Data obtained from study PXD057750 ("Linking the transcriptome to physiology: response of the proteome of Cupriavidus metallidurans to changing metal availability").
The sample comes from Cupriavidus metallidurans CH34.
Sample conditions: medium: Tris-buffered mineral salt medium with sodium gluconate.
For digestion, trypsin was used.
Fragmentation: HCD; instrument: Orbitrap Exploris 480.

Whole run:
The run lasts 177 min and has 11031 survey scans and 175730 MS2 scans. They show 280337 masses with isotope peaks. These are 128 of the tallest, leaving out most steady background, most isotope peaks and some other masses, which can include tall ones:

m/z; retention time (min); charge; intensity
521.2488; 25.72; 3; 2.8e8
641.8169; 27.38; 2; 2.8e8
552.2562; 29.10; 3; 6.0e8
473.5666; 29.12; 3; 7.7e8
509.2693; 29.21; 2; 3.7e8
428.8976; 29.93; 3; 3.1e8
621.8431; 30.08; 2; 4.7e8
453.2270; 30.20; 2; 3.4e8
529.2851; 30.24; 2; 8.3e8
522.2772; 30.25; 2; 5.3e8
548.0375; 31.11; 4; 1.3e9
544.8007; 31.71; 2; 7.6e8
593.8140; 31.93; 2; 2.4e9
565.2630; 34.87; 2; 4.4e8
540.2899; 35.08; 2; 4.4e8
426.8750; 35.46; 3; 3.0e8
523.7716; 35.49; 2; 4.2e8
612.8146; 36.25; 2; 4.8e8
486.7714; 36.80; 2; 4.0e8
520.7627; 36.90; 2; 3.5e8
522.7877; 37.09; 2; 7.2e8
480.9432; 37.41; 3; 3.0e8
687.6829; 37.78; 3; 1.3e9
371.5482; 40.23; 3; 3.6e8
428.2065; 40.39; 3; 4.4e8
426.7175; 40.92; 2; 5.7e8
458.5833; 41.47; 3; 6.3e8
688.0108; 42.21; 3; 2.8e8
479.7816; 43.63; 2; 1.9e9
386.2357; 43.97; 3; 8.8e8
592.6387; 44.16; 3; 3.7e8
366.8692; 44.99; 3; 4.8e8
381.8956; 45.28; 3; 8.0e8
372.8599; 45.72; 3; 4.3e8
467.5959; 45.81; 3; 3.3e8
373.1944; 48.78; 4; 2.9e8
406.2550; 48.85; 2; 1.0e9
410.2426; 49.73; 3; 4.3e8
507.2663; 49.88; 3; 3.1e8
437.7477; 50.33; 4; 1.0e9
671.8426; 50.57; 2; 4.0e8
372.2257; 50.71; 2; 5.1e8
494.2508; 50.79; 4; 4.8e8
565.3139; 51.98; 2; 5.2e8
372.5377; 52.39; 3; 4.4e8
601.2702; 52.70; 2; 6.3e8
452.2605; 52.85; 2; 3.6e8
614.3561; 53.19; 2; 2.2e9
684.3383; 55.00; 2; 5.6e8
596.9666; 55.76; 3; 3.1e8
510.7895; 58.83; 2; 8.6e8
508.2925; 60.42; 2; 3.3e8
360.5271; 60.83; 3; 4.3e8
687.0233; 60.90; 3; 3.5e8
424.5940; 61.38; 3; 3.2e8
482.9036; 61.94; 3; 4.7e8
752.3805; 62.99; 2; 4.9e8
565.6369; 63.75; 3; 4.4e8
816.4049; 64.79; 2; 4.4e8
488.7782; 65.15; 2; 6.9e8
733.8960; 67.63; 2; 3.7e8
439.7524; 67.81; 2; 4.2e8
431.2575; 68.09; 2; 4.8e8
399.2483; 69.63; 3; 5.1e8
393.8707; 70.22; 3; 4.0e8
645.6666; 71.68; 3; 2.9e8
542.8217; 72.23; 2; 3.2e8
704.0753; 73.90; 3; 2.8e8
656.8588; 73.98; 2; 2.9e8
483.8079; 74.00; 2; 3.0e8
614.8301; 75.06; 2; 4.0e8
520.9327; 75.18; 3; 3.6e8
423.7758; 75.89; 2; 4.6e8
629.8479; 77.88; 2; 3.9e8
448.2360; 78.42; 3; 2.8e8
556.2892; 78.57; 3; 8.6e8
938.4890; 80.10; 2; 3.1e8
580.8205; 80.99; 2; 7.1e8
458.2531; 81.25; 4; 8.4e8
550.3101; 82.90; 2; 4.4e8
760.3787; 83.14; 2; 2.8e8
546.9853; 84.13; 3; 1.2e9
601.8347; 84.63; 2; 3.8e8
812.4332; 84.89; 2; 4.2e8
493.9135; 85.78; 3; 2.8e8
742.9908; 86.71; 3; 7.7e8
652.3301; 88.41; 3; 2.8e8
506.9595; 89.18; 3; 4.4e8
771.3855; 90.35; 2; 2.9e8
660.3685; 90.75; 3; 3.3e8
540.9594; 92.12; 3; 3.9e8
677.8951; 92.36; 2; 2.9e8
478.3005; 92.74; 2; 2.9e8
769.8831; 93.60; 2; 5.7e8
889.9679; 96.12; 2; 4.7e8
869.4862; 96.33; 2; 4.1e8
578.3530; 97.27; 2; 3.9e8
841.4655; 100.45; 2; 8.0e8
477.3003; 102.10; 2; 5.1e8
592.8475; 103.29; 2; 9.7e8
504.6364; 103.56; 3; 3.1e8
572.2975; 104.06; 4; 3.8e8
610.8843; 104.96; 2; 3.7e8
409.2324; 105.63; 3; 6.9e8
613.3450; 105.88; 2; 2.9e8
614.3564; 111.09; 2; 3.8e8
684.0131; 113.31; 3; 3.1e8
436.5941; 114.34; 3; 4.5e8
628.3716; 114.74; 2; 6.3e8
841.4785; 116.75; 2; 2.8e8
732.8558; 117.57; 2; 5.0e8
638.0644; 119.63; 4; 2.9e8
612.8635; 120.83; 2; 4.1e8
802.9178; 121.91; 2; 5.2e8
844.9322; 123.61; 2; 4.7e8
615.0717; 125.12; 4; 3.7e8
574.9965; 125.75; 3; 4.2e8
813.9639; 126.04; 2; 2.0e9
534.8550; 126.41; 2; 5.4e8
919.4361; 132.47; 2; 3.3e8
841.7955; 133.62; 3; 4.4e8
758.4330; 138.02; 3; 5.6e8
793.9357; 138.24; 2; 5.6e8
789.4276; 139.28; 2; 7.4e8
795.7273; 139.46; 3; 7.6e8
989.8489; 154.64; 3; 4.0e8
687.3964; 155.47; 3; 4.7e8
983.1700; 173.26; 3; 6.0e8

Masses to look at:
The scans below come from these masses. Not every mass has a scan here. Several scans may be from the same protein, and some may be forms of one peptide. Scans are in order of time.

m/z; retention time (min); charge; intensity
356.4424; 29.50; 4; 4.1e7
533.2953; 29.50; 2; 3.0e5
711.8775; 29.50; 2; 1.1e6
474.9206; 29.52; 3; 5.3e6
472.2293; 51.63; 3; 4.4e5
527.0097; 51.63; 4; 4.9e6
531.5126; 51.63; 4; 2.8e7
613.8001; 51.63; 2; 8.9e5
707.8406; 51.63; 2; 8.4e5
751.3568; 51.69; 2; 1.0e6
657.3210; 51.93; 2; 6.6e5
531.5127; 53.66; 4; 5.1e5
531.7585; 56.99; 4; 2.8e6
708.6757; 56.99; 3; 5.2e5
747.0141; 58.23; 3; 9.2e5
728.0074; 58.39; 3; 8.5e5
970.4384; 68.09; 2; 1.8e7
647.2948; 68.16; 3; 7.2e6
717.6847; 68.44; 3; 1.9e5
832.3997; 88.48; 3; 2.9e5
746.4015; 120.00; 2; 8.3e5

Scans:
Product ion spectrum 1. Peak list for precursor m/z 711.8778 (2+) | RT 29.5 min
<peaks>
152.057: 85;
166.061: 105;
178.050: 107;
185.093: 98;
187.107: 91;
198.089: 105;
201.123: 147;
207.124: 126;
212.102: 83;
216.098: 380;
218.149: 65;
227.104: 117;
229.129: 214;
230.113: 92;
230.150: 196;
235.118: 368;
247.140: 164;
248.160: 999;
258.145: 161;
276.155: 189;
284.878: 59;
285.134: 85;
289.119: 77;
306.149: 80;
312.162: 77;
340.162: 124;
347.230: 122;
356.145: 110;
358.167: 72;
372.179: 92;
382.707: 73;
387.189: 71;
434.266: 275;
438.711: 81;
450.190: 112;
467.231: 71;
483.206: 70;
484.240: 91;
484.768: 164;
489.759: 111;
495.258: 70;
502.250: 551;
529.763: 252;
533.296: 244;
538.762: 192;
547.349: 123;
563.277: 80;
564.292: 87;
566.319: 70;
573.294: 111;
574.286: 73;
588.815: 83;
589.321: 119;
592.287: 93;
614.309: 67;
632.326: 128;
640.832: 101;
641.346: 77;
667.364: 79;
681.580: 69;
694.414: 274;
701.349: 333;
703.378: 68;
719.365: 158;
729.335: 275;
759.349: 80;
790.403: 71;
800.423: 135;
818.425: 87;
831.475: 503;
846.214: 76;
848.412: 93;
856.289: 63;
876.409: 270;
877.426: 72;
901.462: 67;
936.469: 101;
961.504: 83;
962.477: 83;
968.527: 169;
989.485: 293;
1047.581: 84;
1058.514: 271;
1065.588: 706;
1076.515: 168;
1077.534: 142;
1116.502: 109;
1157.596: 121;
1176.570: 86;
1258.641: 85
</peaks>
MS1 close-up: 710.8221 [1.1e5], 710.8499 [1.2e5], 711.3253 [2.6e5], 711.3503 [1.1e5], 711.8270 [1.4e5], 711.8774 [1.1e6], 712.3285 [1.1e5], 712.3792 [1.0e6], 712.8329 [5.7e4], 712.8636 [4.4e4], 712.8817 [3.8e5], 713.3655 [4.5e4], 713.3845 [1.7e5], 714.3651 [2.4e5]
Ion assignments: y2 248.160, y3 347.230, y4 434.266, y5 547.349, y6 694.414, y7 831.475, y8 968.527, y8 2+ 484.768, y9 1065.588, y9 2+ 533.296, y11 2+ 640.832, b3 230.113, b4 358.167, b6 592.287, b7 729.335, b8 876.409, b8 2+ 438.711, b9 989.485, b9 2+ 495.258, b10 1076.515, b10 2+ 538.762, y2-H2O 230.150, y9-H2O 1047.581, y10-NH3 2+ 588.815, y11-NH3 2+ 632.326, y12-H2O 2+ 667.364, b3-H2O 212.102, b4-H2O 340.162, b10-H2O 1058.514, b10-H2O 2+ 529.763, b11-H2O 1157.596, b12-H2O 1258.641, a6 564.292, a7 701.349, a8 848.412, a9 961.504, p-NH3 2+ 703.378, SV internal 187.107, SQ-H2O internal 198.089, LS internal 201.123, PH-CO internal 207.124, SQ internal 216.098, PH internal 235.118, HF internal 285.134, PHH internal 372.179, PHHFLS internal 719.365, y10-NH3 2+ M+1 589.321
Top candidate: AASQPHHFLSVTK
Confidence: 99%

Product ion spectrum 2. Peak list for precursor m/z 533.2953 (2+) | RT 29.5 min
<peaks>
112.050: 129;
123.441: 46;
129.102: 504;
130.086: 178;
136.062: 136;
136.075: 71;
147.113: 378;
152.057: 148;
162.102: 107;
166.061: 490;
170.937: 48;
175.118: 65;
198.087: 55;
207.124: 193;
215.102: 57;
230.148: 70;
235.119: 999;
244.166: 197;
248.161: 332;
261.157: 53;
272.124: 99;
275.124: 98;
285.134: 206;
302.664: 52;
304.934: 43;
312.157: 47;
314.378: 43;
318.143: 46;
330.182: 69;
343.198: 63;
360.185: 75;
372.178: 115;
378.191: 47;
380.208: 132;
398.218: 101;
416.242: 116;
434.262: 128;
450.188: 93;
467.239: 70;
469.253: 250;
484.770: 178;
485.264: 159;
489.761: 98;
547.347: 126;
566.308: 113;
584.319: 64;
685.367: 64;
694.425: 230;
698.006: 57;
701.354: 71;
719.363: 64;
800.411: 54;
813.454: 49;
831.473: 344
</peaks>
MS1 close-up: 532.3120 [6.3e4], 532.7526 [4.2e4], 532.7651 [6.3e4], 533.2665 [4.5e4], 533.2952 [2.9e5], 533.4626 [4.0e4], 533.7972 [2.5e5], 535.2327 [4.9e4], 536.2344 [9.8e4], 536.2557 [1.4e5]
Against scan 1, this peptide measures about 357.16 Da lighter. The two peak together, so the shorter may have broken off the longer in the ion source. Shared peaks include that scan's y2, y4, y5, y7 and y8 2+. Shifted by that mass, divided by the ion's charge: scan 1's b6 to 235.119 (b2 here), b7 to 372.178 (b3 here), b10 to 719.363 (b6 here), b10 2+ to 360.185 (b6 2+ here).
Ion assignments: y1 147.113, y2 248.161, y4 434.262, y5 547.347, y7 831.473, y7 2+ 416.242, y8 2+ 484.770, b2 235.119, b3 372.178, b6 719.363, b6 2+ 360.185, y1-H2O 129.102, y1-NH3 130.086, y2-H2O 230.148, b6-H2O 701.354, a2 207.124, HH internal 275.124, HF internal 285.134, HFL internal 398.218
Top candidate: PHHFLSVTK
Confidence: 99%

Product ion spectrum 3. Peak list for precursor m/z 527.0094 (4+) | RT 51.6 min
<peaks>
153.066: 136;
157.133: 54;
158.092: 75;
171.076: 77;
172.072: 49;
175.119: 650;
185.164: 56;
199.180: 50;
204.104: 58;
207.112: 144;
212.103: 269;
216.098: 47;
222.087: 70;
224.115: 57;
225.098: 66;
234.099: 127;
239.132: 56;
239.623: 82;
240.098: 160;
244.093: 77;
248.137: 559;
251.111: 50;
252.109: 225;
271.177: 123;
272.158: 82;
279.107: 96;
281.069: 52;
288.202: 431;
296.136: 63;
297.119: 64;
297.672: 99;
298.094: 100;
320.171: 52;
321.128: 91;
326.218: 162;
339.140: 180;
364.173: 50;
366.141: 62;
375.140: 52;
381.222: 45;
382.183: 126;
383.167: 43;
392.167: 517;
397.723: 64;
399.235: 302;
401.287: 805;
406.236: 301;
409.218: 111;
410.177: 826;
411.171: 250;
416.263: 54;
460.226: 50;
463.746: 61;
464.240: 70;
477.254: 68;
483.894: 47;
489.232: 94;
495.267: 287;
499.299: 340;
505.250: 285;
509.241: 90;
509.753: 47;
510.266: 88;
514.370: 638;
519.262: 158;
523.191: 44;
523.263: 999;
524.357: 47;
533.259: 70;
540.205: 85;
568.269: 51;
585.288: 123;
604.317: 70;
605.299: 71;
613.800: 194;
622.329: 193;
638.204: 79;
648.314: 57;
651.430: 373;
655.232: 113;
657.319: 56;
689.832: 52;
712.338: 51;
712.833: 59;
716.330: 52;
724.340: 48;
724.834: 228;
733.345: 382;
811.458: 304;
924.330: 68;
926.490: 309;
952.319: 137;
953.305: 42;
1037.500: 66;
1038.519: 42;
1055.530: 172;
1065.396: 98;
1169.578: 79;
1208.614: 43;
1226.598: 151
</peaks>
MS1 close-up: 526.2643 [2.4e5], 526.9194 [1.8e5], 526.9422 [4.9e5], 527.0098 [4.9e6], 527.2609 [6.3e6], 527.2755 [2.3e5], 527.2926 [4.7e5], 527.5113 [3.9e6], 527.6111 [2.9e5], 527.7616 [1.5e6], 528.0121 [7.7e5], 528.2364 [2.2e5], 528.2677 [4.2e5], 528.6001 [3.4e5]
Ion assignments: nothing assigned
Top candidate: no reliable match

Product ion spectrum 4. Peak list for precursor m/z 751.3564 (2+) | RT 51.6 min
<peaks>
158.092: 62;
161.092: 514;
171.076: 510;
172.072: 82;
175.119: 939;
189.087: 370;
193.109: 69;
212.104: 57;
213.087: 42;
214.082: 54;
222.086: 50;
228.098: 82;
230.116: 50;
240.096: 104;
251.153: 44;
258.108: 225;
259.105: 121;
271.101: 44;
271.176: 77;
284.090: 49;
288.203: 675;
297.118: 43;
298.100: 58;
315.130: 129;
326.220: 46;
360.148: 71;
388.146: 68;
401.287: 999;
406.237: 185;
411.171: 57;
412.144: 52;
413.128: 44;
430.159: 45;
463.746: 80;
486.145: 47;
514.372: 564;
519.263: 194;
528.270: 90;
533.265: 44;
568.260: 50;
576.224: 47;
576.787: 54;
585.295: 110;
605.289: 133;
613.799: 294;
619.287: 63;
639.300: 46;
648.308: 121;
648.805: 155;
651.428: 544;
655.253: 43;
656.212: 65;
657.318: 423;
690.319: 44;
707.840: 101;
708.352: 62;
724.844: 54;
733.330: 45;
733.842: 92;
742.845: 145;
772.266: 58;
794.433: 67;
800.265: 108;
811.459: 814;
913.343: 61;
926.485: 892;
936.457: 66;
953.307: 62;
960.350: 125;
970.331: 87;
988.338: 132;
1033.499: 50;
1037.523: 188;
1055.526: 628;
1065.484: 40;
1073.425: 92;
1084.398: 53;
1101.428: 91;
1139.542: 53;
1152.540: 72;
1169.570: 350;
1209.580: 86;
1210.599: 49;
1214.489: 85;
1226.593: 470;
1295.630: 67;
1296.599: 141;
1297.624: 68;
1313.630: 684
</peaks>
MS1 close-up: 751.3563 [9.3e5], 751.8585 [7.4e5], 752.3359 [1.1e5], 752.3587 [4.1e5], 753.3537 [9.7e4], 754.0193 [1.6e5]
Ion assignments: y1 175.119, y2 288.203, y3 401.287, y4 514.372, y5 651.428, y6 811.459, y6 2+ 406.237, y7 926.485, y7 2+ 463.746, y8 1055.526, y8 2+ 528.270, y9 1169.570, y9 2+ 585.295, y10 1226.593, y10 2+ 613.799, y11 1313.630, y11 2+ 657.318, y12 2+ 707.840, b2 189.087, b6 576.224, b9 988.338, b10 1101.428, y1-NH3 158.092, y2-NH3 271.176, y6-NH3 794.433, y8-H2O 1037.523, y8-H2O 2+ 519.263, y9-NH3 1152.540, y10-NH3 2+ 605.289, y11-NH3 1296.599, y11-H2O 2+ 648.308, y11-NH3 2+ 648.805, b2-H2O 171.076, b3-H2O 258.108, b4-H2O 315.130, b5-NH3 430.159, b9-H2O 970.331, b10-NH3 1084.398, a2 161.092, a9 960.350, a10 1073.425, p-NH3 2+ 742.845, GN internal 172.072, SGN internal 259.105, TSGN internal 360.148, SGNE internal 388.146
Top candidate: STSGNEDC[Carbamidomethyl]HIILR
Confidence: 99%

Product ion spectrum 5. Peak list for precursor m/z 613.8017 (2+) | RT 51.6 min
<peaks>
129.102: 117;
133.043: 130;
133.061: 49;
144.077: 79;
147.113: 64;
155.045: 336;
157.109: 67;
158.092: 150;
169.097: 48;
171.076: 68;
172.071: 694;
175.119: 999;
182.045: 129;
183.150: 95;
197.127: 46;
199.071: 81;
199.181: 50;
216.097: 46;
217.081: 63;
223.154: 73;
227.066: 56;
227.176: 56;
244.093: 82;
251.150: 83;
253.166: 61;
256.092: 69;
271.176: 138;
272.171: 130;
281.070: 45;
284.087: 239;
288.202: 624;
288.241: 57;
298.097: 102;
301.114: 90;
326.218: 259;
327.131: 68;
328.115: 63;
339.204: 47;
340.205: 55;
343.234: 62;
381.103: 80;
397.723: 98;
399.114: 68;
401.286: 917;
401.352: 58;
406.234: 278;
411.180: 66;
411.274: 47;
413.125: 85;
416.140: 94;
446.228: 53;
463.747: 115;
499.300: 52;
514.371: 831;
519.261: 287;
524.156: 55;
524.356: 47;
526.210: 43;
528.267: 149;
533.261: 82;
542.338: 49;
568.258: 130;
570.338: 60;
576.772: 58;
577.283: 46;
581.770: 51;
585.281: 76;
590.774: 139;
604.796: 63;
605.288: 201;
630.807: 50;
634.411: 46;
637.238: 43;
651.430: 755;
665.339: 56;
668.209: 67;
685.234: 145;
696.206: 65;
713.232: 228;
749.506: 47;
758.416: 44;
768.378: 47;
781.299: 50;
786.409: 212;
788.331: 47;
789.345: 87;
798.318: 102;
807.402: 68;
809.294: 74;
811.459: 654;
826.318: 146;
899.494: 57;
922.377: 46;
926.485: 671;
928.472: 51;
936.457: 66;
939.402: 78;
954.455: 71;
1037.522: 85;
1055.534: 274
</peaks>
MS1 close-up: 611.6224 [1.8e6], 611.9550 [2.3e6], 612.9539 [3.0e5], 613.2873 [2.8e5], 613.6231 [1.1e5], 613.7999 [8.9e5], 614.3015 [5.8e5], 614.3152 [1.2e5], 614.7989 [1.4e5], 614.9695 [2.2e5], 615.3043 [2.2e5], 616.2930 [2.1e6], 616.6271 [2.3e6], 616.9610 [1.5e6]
Against scan 4, this peptide measures about 275.11 Da lighter. Shared peaks include scan 4's y4, y5, y6, y6 2+, y7, y7 2+, y8 and y8 2+. Shifted by that mass: scan 4's b6 to 301.114 (b3 here), b9 to 713.232 (b6 here), b10 to 826.318 (b7 here).
Ion assignments: y1 175.119, y2 288.202, y3 401.286, y4 514.371, y5 651.430, y5 2+ 326.218, y6 811.459, y6 2+ 406.234, y7 926.485, y7 2+ 463.747, y8 1055.534, y8 2+ 528.267, b2 172.071, b3 301.114, b4 416.140, b6 713.232, b7 826.318, b8 939.402, y1-H2O 157.109, y1-NH3 158.092, y2-NH3 271.176, y6-NH3 2+ 397.723, y8-H2O 1037.522, y8-H2O 2+ 519.261, y9-NH3 2+ 576.772, b2-NH3 155.045, b3-NH3 284.087, b4-NH3 399.114, b6-NH3 696.206, b7-NH3 809.294, b8-NH3 922.377, a2 144.077, a6 685.234, a7 798.318, p-H2O 2+ 604.796, p-NH3 2+ 605.288, II-CO internal 199.181, NE-CO internal 216.097, HI-CO internal 223.154, II internal 227.176, NE internal 244.093, HI internal 251.150, C[Carbamidomethyl]H internal 298.097, C[Carbamidomethyl]HI internal 411.180, DC[Carbamidomethyl]H internal 413.125, DC[Carbamidomethyl]HI internal 526.210, C(cam) immonium 133.043
Top candidate: GNEDC[Carbamidomethyl]HIILR
Confidence: 99%

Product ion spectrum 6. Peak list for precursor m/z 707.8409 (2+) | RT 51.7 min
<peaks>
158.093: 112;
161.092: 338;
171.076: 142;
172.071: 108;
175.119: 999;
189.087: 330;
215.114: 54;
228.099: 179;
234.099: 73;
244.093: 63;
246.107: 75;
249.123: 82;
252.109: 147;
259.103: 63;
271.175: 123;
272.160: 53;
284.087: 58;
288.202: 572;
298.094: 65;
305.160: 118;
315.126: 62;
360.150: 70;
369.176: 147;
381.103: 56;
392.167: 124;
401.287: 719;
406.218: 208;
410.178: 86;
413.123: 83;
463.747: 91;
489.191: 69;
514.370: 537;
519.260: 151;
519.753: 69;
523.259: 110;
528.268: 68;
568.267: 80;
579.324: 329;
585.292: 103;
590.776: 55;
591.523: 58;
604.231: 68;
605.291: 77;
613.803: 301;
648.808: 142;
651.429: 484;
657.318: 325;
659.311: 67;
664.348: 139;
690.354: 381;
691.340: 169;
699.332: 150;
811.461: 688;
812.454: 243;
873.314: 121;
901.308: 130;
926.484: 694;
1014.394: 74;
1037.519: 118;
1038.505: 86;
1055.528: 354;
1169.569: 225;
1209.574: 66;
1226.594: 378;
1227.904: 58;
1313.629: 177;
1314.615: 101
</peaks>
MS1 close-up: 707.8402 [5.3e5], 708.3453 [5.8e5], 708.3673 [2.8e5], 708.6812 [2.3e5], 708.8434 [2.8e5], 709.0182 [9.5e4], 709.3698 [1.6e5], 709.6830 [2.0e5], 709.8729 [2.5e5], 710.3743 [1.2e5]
Against scan 4, the neutral mass is about 87.03 Da lighter. Recurring here: that scan's y8, y8 2+, y9, y9 2+, y10, y10 2+, y11 and y11 2+. Moved by the same mass: scan 4's b6 to 489.191 (b5 here), b9 to 901.308 (b8 here), b10 to 1014.394 (b9 here).
Ion assignments: y1 175.119, y2 288.202, y3 401.287, y4 514.370, y5 651.429, y6 811.461, y7 926.484, y7 2+ 463.747, y8 1055.528, y8 2+ 528.268, y9 1169.569, y9 2+ 585.292, y10 1226.594, y10 2+ 613.803, y11 1313.629, y11 2+ 657.318, b2 189.087, b3 246.107, b4 360.150, b5 489.191, b8 901.308, b9 1014.394, y1-NH3 158.093, y2-NH3 271.175, y8-H2O 1037.519, y8-NH3 1038.505, y8-H2O 2+ 519.260, y8-NH3 2+ 519.753, y10-NH3 1209.574, y10-NH3 2+ 605.291, y11-NH3 2+ 648.808, b2-H2O 171.076, b3-H2O 228.099, a2 161.092, a8 873.314, p-NH3 2+ 699.332, GN internal 172.071, NE internal 244.093, SGN internal 259.103, C[Carbamidomethyl]H internal 298.094, DC[Carbamidomethyl]H internal 413.123
Top candidate: TSGNEDC[Carbamidomethyl]HIILR
Confidence: 99%

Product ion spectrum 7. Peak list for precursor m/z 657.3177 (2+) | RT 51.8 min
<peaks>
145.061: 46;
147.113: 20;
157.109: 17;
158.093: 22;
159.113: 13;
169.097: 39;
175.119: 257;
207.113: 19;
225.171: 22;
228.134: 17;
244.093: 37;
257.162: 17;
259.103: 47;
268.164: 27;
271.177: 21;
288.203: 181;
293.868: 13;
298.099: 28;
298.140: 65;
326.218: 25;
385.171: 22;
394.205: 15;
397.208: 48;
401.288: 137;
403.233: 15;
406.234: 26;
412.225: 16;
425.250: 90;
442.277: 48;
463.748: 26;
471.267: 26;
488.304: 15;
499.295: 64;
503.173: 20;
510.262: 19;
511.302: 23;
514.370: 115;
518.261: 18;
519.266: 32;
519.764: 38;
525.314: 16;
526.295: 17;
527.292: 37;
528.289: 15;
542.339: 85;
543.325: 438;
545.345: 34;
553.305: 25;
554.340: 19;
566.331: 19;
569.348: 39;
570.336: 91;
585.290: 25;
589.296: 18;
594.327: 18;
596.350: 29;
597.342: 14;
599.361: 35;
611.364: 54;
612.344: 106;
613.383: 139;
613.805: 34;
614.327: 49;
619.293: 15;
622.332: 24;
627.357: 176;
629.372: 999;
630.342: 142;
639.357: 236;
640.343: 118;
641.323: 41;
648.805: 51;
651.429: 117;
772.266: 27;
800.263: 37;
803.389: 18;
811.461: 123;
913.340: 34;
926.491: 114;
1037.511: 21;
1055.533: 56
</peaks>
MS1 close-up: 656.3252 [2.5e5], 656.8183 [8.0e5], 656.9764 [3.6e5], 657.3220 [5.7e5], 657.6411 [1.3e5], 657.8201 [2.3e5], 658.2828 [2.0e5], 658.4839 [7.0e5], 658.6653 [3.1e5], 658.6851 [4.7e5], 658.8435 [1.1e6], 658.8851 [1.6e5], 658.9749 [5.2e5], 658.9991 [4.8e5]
Against scan 5, the neutral mass is about 87.03 Da heavier. The peaks in common include that scan's y4, y5, y5 2+, y6, y6 2+, y7, y7 2+ and y8. Shifted by that mass: that scan's b2 to 259.103 (b3 here), b4 to 503.173 (b5 here), b6 to 800.263 (b7 here), b7 to 913.340 (b8 here).
Ion assignments: y1 175.119, y2 288.203, y3 401.288, y4 514.370, y5 651.429, y5 2+ 326.218, y6 811.461, y6 2+ 406.234, y7 926.491, y7 2+ 463.748, y8 1055.533, y9 2+ 585.290, y10 2+ 613.805, b2 145.061, b3 259.103, b5 503.173, b7 800.263, b8 913.340, y1-H2O 157.109, y1-NH3 158.093, y2-NH3 271.177, y8-H2O 1037.511, y8-H2O 2+ 519.266, a7 772.266, p-NH3 2+ 648.805, y8-H2O 2+ M+1 519.764
Top candidate: SGNEDC[Carbamidomethyl]HIILR
Confidence: 99%

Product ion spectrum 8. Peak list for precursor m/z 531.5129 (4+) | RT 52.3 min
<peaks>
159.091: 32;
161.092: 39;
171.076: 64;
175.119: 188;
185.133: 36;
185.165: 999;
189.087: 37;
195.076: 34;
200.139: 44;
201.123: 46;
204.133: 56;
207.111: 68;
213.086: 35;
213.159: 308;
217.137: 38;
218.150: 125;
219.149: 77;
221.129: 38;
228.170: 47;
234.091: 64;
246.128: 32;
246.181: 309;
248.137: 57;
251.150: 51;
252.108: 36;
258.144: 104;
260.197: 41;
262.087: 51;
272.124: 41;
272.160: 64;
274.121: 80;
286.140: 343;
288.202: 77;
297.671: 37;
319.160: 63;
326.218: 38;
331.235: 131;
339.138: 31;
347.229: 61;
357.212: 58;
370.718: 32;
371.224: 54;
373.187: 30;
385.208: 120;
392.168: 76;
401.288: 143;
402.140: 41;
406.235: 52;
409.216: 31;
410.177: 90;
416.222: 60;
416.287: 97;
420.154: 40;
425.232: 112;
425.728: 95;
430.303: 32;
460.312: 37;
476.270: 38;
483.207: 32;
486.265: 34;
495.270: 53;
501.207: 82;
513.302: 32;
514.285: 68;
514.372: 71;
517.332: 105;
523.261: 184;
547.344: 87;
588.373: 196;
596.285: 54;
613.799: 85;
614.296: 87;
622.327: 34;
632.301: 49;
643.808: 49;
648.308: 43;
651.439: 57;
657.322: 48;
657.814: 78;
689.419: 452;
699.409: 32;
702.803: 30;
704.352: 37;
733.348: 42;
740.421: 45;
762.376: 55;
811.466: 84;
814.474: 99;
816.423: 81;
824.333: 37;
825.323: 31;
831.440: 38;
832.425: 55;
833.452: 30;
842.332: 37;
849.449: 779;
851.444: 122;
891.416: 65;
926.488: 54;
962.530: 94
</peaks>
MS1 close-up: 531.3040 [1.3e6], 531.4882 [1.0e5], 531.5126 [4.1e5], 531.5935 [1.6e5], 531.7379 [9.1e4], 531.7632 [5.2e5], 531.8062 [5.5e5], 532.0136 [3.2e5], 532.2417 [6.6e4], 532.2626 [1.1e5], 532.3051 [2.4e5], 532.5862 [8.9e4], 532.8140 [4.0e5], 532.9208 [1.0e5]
Compared with scan 4, the neutral mass is about 621.32 Da heavier. The peaks in common include that scan's y3, y4, y5, y6, y6 2+, y7, y10 2+ and y11 2+.
Ion assignments: y1 175.119, y2 288.202, y3 401.288, y4 514.372, y5 651.439, y5 2+ 326.218, y6 811.466, y6 2+ 406.235, y7 926.488, y10 2+ 613.799, y11 2+ 657.322, b3 252.108, b4 339.138, b5 410.177, b6 523.261, b7 622.327, y11-H2O 2+ 648.308, b5-H2O 392.168, a6 495.270, y10 2+ M+1 614.296
Top candidate: GGHSAIVSTSGNEDC[Carbamidomethyl]HIILR
Confidence: 99%
Further peaks fit a co-eluting peptide: VLC[Carbamidomethyl]TASVLAK, 2+, precursor 531.30. Ions: b2 213.159, y2 218.150, y3 331.235, y4 430.303, y5 517.332, y6 588.373, y7 689.419, y8 849.449, y9 962.530

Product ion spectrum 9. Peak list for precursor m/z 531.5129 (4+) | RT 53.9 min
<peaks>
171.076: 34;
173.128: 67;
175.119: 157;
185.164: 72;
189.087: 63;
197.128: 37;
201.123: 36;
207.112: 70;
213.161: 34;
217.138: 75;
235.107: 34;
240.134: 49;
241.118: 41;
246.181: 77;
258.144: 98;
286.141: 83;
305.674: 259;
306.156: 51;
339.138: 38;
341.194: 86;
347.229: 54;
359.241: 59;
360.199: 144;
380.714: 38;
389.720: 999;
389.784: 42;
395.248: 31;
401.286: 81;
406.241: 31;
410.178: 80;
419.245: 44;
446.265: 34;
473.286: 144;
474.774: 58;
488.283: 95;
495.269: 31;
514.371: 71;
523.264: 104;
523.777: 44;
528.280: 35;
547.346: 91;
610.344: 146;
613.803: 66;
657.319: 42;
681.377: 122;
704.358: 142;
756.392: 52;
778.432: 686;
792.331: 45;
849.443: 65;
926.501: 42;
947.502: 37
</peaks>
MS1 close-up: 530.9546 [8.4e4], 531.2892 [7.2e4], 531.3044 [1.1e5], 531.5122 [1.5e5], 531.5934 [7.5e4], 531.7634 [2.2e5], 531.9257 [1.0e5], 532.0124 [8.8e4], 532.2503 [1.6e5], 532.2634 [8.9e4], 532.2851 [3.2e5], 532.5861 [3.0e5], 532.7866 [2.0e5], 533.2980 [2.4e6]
The same precursor as scan 8, but 2 min later. Shared peaks include scan 8's b6, y1, y3, y4, y6 2+, y7, y10 2+ and y11 2+.
Ion assignments: y1 175.119, y3 401.286, y4 514.371, y6 2+ 406.241, y7 926.501, y10 2+ 613.803, y11 2+ 657.319, b4 339.138, b5 410.178, b6 523.264, a6 495.269
Top candidate: GGHSAIVSTSGNEDC[Carbamidomethyl]HIILR
Confidence: 90%

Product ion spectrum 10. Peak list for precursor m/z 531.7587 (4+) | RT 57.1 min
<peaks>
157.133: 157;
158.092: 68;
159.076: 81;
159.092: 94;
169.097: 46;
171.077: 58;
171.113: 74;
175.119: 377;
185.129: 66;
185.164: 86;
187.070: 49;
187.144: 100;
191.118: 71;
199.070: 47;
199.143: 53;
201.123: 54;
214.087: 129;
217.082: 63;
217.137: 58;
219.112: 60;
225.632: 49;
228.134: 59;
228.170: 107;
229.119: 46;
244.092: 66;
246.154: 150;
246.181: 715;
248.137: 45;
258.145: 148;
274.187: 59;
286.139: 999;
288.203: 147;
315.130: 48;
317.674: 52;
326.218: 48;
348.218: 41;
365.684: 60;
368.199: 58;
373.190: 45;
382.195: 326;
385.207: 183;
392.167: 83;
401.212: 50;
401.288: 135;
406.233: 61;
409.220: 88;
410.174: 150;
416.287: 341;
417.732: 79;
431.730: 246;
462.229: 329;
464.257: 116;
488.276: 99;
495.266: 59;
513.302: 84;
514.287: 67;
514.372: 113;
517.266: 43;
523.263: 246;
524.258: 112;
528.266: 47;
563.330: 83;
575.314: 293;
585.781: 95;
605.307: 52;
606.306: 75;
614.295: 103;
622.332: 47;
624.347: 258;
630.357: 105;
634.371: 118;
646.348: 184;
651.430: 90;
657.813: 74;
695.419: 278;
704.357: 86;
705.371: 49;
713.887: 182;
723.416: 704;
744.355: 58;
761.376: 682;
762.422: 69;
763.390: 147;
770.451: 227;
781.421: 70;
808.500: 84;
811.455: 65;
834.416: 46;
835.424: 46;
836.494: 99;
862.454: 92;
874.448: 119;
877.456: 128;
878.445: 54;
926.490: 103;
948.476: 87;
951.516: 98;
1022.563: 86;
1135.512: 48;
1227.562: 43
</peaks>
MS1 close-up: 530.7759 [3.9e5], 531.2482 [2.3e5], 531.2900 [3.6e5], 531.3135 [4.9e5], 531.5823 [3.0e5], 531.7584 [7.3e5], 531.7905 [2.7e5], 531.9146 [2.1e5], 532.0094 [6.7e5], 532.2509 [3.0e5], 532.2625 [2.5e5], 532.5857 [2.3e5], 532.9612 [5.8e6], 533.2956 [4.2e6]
Compared with scan 8, the neutral mass is about 0.98 Da heavier. Shared peaks include scan 8's y2, y3, y4, y5, y5 2+, y6, y6 2+ and y7. Moved by the same mass, divided by the ion's charge: that scan's y10 2+ to 614.295, y11 2+ to 657.813.
Ion assignments: y1 175.119, y2 288.203, y3 401.288, y4 514.372, y5 651.430, y5 2+ 326.218, y6 811.455, y6 2+ 406.233, y7 926.490, y8 2+ 528.266, y9 2+ 585.781, y10 1227.562, y10 2+ 614.295, y11 2+ 657.813, b5 410.174, b6 523.263, b7 622.332, y1-NH3 158.092, b5-H2O 392.167, a6 495.266
Top candidate: GGHSAIVSTSGN[Deamidated]EDC[Carbamidomethyl]HIILR
Confidence: 98%

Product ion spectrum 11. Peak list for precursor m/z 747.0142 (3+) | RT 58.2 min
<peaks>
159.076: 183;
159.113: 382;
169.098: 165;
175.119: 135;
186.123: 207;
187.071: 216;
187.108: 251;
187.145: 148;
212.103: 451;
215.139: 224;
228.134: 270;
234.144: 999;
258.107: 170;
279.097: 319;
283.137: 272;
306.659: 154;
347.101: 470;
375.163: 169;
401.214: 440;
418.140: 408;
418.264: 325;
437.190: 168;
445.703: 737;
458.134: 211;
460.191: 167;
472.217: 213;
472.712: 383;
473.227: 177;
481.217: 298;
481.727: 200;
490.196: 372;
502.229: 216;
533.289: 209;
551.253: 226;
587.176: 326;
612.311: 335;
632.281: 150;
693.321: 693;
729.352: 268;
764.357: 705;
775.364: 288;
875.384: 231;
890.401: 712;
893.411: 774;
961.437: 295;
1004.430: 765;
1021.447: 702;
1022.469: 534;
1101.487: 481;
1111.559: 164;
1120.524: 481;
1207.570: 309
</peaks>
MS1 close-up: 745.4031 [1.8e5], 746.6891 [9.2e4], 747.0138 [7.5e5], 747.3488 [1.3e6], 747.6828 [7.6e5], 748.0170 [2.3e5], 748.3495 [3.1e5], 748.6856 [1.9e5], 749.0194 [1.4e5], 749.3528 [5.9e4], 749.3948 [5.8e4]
Ion assignments: y2 234.144, y4 418.264, y5 533.289, y6 693.321, y7 764.357, y8 893.411, y9 1021.447, y10 1120.524, y11 1207.570, b4 401.214, b6 612.311, b6 2+ 306.659, b7 775.364, b8 890.401, b8 2+ 445.703, b9 961.437, b9 2+ 481.217, y8-H2O 875.384, y9-NH3 1004.430, y9-H2O 2+ 502.229, b3-NH3 283.137, b8-NH3 2+ 437.190, b9-H2O 2+ 472.217, b9-NH3 2+ 472.712, b11-H2O 1101.487, b11-H2O 2+ 551.253, AS internal 159.076, SV-CO internal 159.113, SV-H2O internal 169.098, DA internal 187.071, SV internal 187.108, PN internal 212.103, VQ internal 228.134, QE internal 258.107, YD internal 279.097, AC[Carbamidomethyl]D internal 347.101, PNY internal 375.163, AC[Carbamidomethyl]DA internal 418.140, PNYD internal 490.196
Top candidate: GGK[Carbamidomethyl]TPNYDAASVQEAC[Carbamidomethyl]DAISK
Confidence: 60%
Other possibilities: [Carbamidomethyl]-GGKTPNYDAASVQEAC[Carbamidomethyl]DAISK - 15%

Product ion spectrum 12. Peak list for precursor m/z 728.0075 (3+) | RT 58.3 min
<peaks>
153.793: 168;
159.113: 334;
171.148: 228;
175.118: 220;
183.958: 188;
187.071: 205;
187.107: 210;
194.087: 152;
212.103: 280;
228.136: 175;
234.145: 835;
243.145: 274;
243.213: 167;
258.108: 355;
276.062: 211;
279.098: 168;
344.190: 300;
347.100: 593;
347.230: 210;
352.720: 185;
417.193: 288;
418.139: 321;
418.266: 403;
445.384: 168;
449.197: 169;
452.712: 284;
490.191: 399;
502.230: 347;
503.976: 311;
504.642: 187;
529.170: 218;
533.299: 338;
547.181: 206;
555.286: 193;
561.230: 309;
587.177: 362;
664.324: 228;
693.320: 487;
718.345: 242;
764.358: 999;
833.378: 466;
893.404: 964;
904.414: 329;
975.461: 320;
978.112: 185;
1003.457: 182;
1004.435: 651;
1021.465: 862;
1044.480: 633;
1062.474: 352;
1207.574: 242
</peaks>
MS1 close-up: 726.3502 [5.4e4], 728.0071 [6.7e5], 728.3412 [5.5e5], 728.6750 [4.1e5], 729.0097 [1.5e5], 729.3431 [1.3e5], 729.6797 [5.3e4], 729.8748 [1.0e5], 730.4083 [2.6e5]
Ion assignments: y2 234.145, y3 347.230, y4 418.266, y5 533.299, y6 693.320, y7 764.358, y8 893.404, y9 1021.465, y11 1207.574, b3 243.145, b4 344.190, b6 555.286, b7 718.345, b8 833.378, b8 2+ 417.193, b9 904.414, b9 2+ 452.712, b10 975.461, b11 1062.474, y9-H2O 1003.457, y9-NH3 1004.435, y9-H2O 2+ 502.230, b11-H2O 1044.480, SV-CO internal 159.113, DA internal 187.071, SV internal 187.107, PN internal 212.103, VQ internal 228.136, QE internal 258.108, YD internal 279.098, AC[Carbamidomethyl]D internal 347.100, AC[Carbamidomethyl]DA internal 418.139, PNYD internal 490.191, PNYDA internal 561.230
Top candidate: GGKTPNYDAASVQEAC[Carbamidomethyl]DAISK
Confidence: 99%

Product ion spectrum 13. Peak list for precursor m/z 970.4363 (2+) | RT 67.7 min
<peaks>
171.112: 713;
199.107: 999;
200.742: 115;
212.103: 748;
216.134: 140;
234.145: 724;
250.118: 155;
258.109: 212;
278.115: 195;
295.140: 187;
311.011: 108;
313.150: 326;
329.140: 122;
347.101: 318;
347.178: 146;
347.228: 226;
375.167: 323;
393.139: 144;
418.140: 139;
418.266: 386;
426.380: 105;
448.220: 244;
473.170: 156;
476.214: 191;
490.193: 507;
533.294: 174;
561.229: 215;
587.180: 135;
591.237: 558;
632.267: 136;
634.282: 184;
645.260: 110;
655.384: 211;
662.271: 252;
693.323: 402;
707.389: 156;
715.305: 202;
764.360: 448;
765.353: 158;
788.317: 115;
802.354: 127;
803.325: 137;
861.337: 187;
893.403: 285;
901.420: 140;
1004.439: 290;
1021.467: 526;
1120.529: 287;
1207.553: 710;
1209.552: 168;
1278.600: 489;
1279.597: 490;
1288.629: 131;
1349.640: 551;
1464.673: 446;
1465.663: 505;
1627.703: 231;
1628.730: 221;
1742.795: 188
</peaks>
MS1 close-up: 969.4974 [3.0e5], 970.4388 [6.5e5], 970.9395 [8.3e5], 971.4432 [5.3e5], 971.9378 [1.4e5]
Against scan 12, the neutral mass is about 242.14 Da lighter. Shared peaks include scan 12's y3, y4, y5, y6, y7, y8, y9 and y11. Shifted by that mass: that scan's b6 to 313.150 (b3 here), b7 to 476.214 (b4 here), b8 to 591.237 (b5 here), b9 to 662.271 (b6 here).
Ion assignments: y2 234.145, y3 347.228, y4 418.266, y5 533.294, y6 693.323, y7 764.360, y8 893.403, y9 1021.467, y10 1120.529, y11 1207.553, y12 1278.600, y13 1349.640, y14 1464.673, b2 199.107, b3 313.150, b4 476.214, b5 591.237, b6 662.271, y2-H2O 216.134, y9-NH3 1004.439, b3-H2O 295.140, b7-H2O 715.305, b8-NH3 803.325, a2 171.112, a4 448.220, a6 634.282, PN internal 212.103, NY-CO internal 250.118, QE internal 258.109, NY internal 278.115, AC[Carbamidomethyl]D internal 347.101, PNY internal 375.167, NYD internal 393.139, AC[Carbamidomethyl]DA internal 418.140, PNYD internal 490.193, PNYDA internal 561.229, PNYDAA internal 632.267, y12 M+1 1279.597
Top candidate: TPNYDAASVQEAC[Carbamidomethyl]DAISK
Confidence: 99%

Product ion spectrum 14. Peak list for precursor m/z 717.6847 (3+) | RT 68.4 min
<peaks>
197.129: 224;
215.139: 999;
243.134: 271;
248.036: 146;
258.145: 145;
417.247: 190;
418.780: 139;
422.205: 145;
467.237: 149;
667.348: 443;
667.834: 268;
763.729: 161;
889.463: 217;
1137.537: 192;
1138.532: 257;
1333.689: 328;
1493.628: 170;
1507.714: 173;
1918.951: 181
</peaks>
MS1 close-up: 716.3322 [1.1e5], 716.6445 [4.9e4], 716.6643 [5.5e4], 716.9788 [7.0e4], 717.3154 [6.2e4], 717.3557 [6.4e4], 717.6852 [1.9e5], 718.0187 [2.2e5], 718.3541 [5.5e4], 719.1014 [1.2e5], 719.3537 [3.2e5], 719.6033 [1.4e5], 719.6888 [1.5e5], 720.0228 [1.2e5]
Ion assignments: y4 417.247, y9 2+ 467.237, y11 1137.537, y13 1333.689, y13 2+ 667.348, b2 243.134, a2 215.139, PV internal 197.129, SGL internal 258.145, y11 M+1 1138.532
Top candidate: ELASGLSC[Carbamidomethyl]PVGFKN[Deamidated]GTDGNVK
Confidence: 80%

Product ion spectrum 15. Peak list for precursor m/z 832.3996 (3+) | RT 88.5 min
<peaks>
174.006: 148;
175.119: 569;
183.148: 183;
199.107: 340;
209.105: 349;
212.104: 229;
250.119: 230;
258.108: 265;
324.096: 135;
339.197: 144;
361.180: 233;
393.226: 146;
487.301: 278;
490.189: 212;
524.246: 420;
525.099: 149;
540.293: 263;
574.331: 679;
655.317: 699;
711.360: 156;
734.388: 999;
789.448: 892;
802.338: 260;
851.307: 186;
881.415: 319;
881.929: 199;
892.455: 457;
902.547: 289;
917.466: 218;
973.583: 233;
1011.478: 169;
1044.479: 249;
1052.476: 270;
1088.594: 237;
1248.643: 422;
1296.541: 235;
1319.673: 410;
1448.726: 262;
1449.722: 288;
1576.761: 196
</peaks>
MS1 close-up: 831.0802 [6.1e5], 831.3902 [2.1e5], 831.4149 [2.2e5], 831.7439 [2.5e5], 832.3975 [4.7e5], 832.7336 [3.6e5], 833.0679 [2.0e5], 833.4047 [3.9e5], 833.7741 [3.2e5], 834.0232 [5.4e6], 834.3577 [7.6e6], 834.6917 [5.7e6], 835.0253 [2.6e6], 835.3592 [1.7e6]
Compared with scan 13, the neutral mass is about 555.32 Da heavier. The peaks in common include that scan's b2. Shifted by that mass: scan 13's y2 to 789.448 (y8 here), y3 to 902.547 (y9 here), y4 to 973.583 (y10 here), y5 to 1088.594 (y11 here), y6 to 1248.643 (y12 here).
Ion assignments: y1 175.119, y5 487.301, y6 574.331, y8 789.448, y9 902.547, y10 973.583, y11 1088.594, y12 1248.643, y13 1319.673, y14 1448.726, y15 1576.761, y17 2+ 881.929, y18 2+ 917.466, b2 199.107, b8-H2O 802.338, PN internal 212.104, QE internal 258.108, y14 M+1 1449.722
Top candidate: TPNYDAASVQEAC[Carbamidomethyl]DAISKSGLAAR
Confidence: 99%

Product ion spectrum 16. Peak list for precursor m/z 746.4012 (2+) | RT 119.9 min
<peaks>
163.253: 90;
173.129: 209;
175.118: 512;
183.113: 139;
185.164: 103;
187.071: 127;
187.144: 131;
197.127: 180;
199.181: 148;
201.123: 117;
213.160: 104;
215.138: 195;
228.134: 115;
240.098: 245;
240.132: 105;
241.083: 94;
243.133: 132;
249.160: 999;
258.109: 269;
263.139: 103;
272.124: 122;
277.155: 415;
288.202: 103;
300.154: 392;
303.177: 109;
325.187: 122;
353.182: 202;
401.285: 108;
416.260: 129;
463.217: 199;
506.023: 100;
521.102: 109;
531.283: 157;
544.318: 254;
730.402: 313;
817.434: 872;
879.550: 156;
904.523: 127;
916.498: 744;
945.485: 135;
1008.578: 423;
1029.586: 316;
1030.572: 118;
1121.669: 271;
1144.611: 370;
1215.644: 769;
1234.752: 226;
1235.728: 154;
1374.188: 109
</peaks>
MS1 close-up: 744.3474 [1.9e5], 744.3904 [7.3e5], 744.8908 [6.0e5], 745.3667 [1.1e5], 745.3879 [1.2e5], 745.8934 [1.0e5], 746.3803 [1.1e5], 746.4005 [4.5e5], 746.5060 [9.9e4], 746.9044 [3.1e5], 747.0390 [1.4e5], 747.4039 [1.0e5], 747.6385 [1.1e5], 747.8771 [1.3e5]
Ion assignments: y1 175.118, y3 303.177, y4 416.260, y6 544.318, y7 730.402, y8 817.434, y9 916.498, y10 1029.586, y11 1144.611, y12 1215.644, b2 277.155, b4 463.217, a2 249.160, LV-CO internal 185.164, AD internal 187.071, LV internal 213.160, IAD internal 300.154
Top candidate: YIADLVSWGAIGAR
Confidence: 99%

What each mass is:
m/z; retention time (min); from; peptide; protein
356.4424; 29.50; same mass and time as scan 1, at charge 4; AASQPHHFLSVTK; aroG
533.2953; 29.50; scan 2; PHHFLSVTK; aroG
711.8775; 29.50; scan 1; AASQPHHFLSVTK; aroG
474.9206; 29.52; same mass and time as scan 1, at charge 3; AASQPHHFLSVTK; aroG
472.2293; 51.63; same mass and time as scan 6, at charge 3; TSGNEDC[Carbamidomethyl]HIILR; aroG
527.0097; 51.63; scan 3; unknown; -
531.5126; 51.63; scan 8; GGHSAIVSTSGNEDC[Carbamidomethyl]HIILR; aroG
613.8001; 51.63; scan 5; GNEDC[Carbamidomethyl]HIILR; aroG
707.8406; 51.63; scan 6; TSGNEDC[Carbamidomethyl]HIILR; aroG
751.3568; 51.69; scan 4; STSGNEDC[Carbamidomethyl]HIILR; aroG
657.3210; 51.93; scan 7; SGNEDC[Carbamidomethyl]HIILR; aroG
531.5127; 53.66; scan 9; GGHSAIVSTSGNEDC[Carbamidomethyl]HIILR; aroG
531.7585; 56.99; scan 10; GGHSAIVSTSGN[Deamidated]EDC[Carbamidomethyl]HIILR; aroG
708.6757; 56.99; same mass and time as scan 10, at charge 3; GGHSAIVSTSGN[Deamidated]EDC[Carbamidomethyl]HIILR; aroG
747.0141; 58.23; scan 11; GGK[Carbamidomethyl]TPNYDAASVQEAC[Carbamidomethyl]DAISK (uncertain); aroG, if the peptide is right
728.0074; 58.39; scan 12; GGKTPNYDAASVQEAC[Carbamidomethyl]DAISK; aroG
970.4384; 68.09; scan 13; TPNYDAASVQEAC[Carbamidomethyl]DAISK; aroG
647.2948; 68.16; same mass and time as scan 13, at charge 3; TPNYDAASVQEAC[Carbamidomethyl]DAISK; aroG
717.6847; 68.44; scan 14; ELASGLSC[Carbamidomethyl]PVGFKN[Deamidated]GTDGNVK (uncertain); aroG, if the peptide is right
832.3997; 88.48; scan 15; TPNYDAASVQEAC[Carbamidomethyl]DAISKSGLAAR; aroG
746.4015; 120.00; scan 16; YIADLVSWGAIGAR; aroG

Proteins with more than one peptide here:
- Scans 1, 2, 4, 5, 6, 7, 8, 9, 10, 12, 13, 15 and 16: 11 peptides of Phospho-2-dehydro-3-deoxyheptonate aldolase (aroG, Q1LPQ1). These scans cover residues 152-165 and 202-261 of its 359 residues. Scans 11 and 14 may belong here too.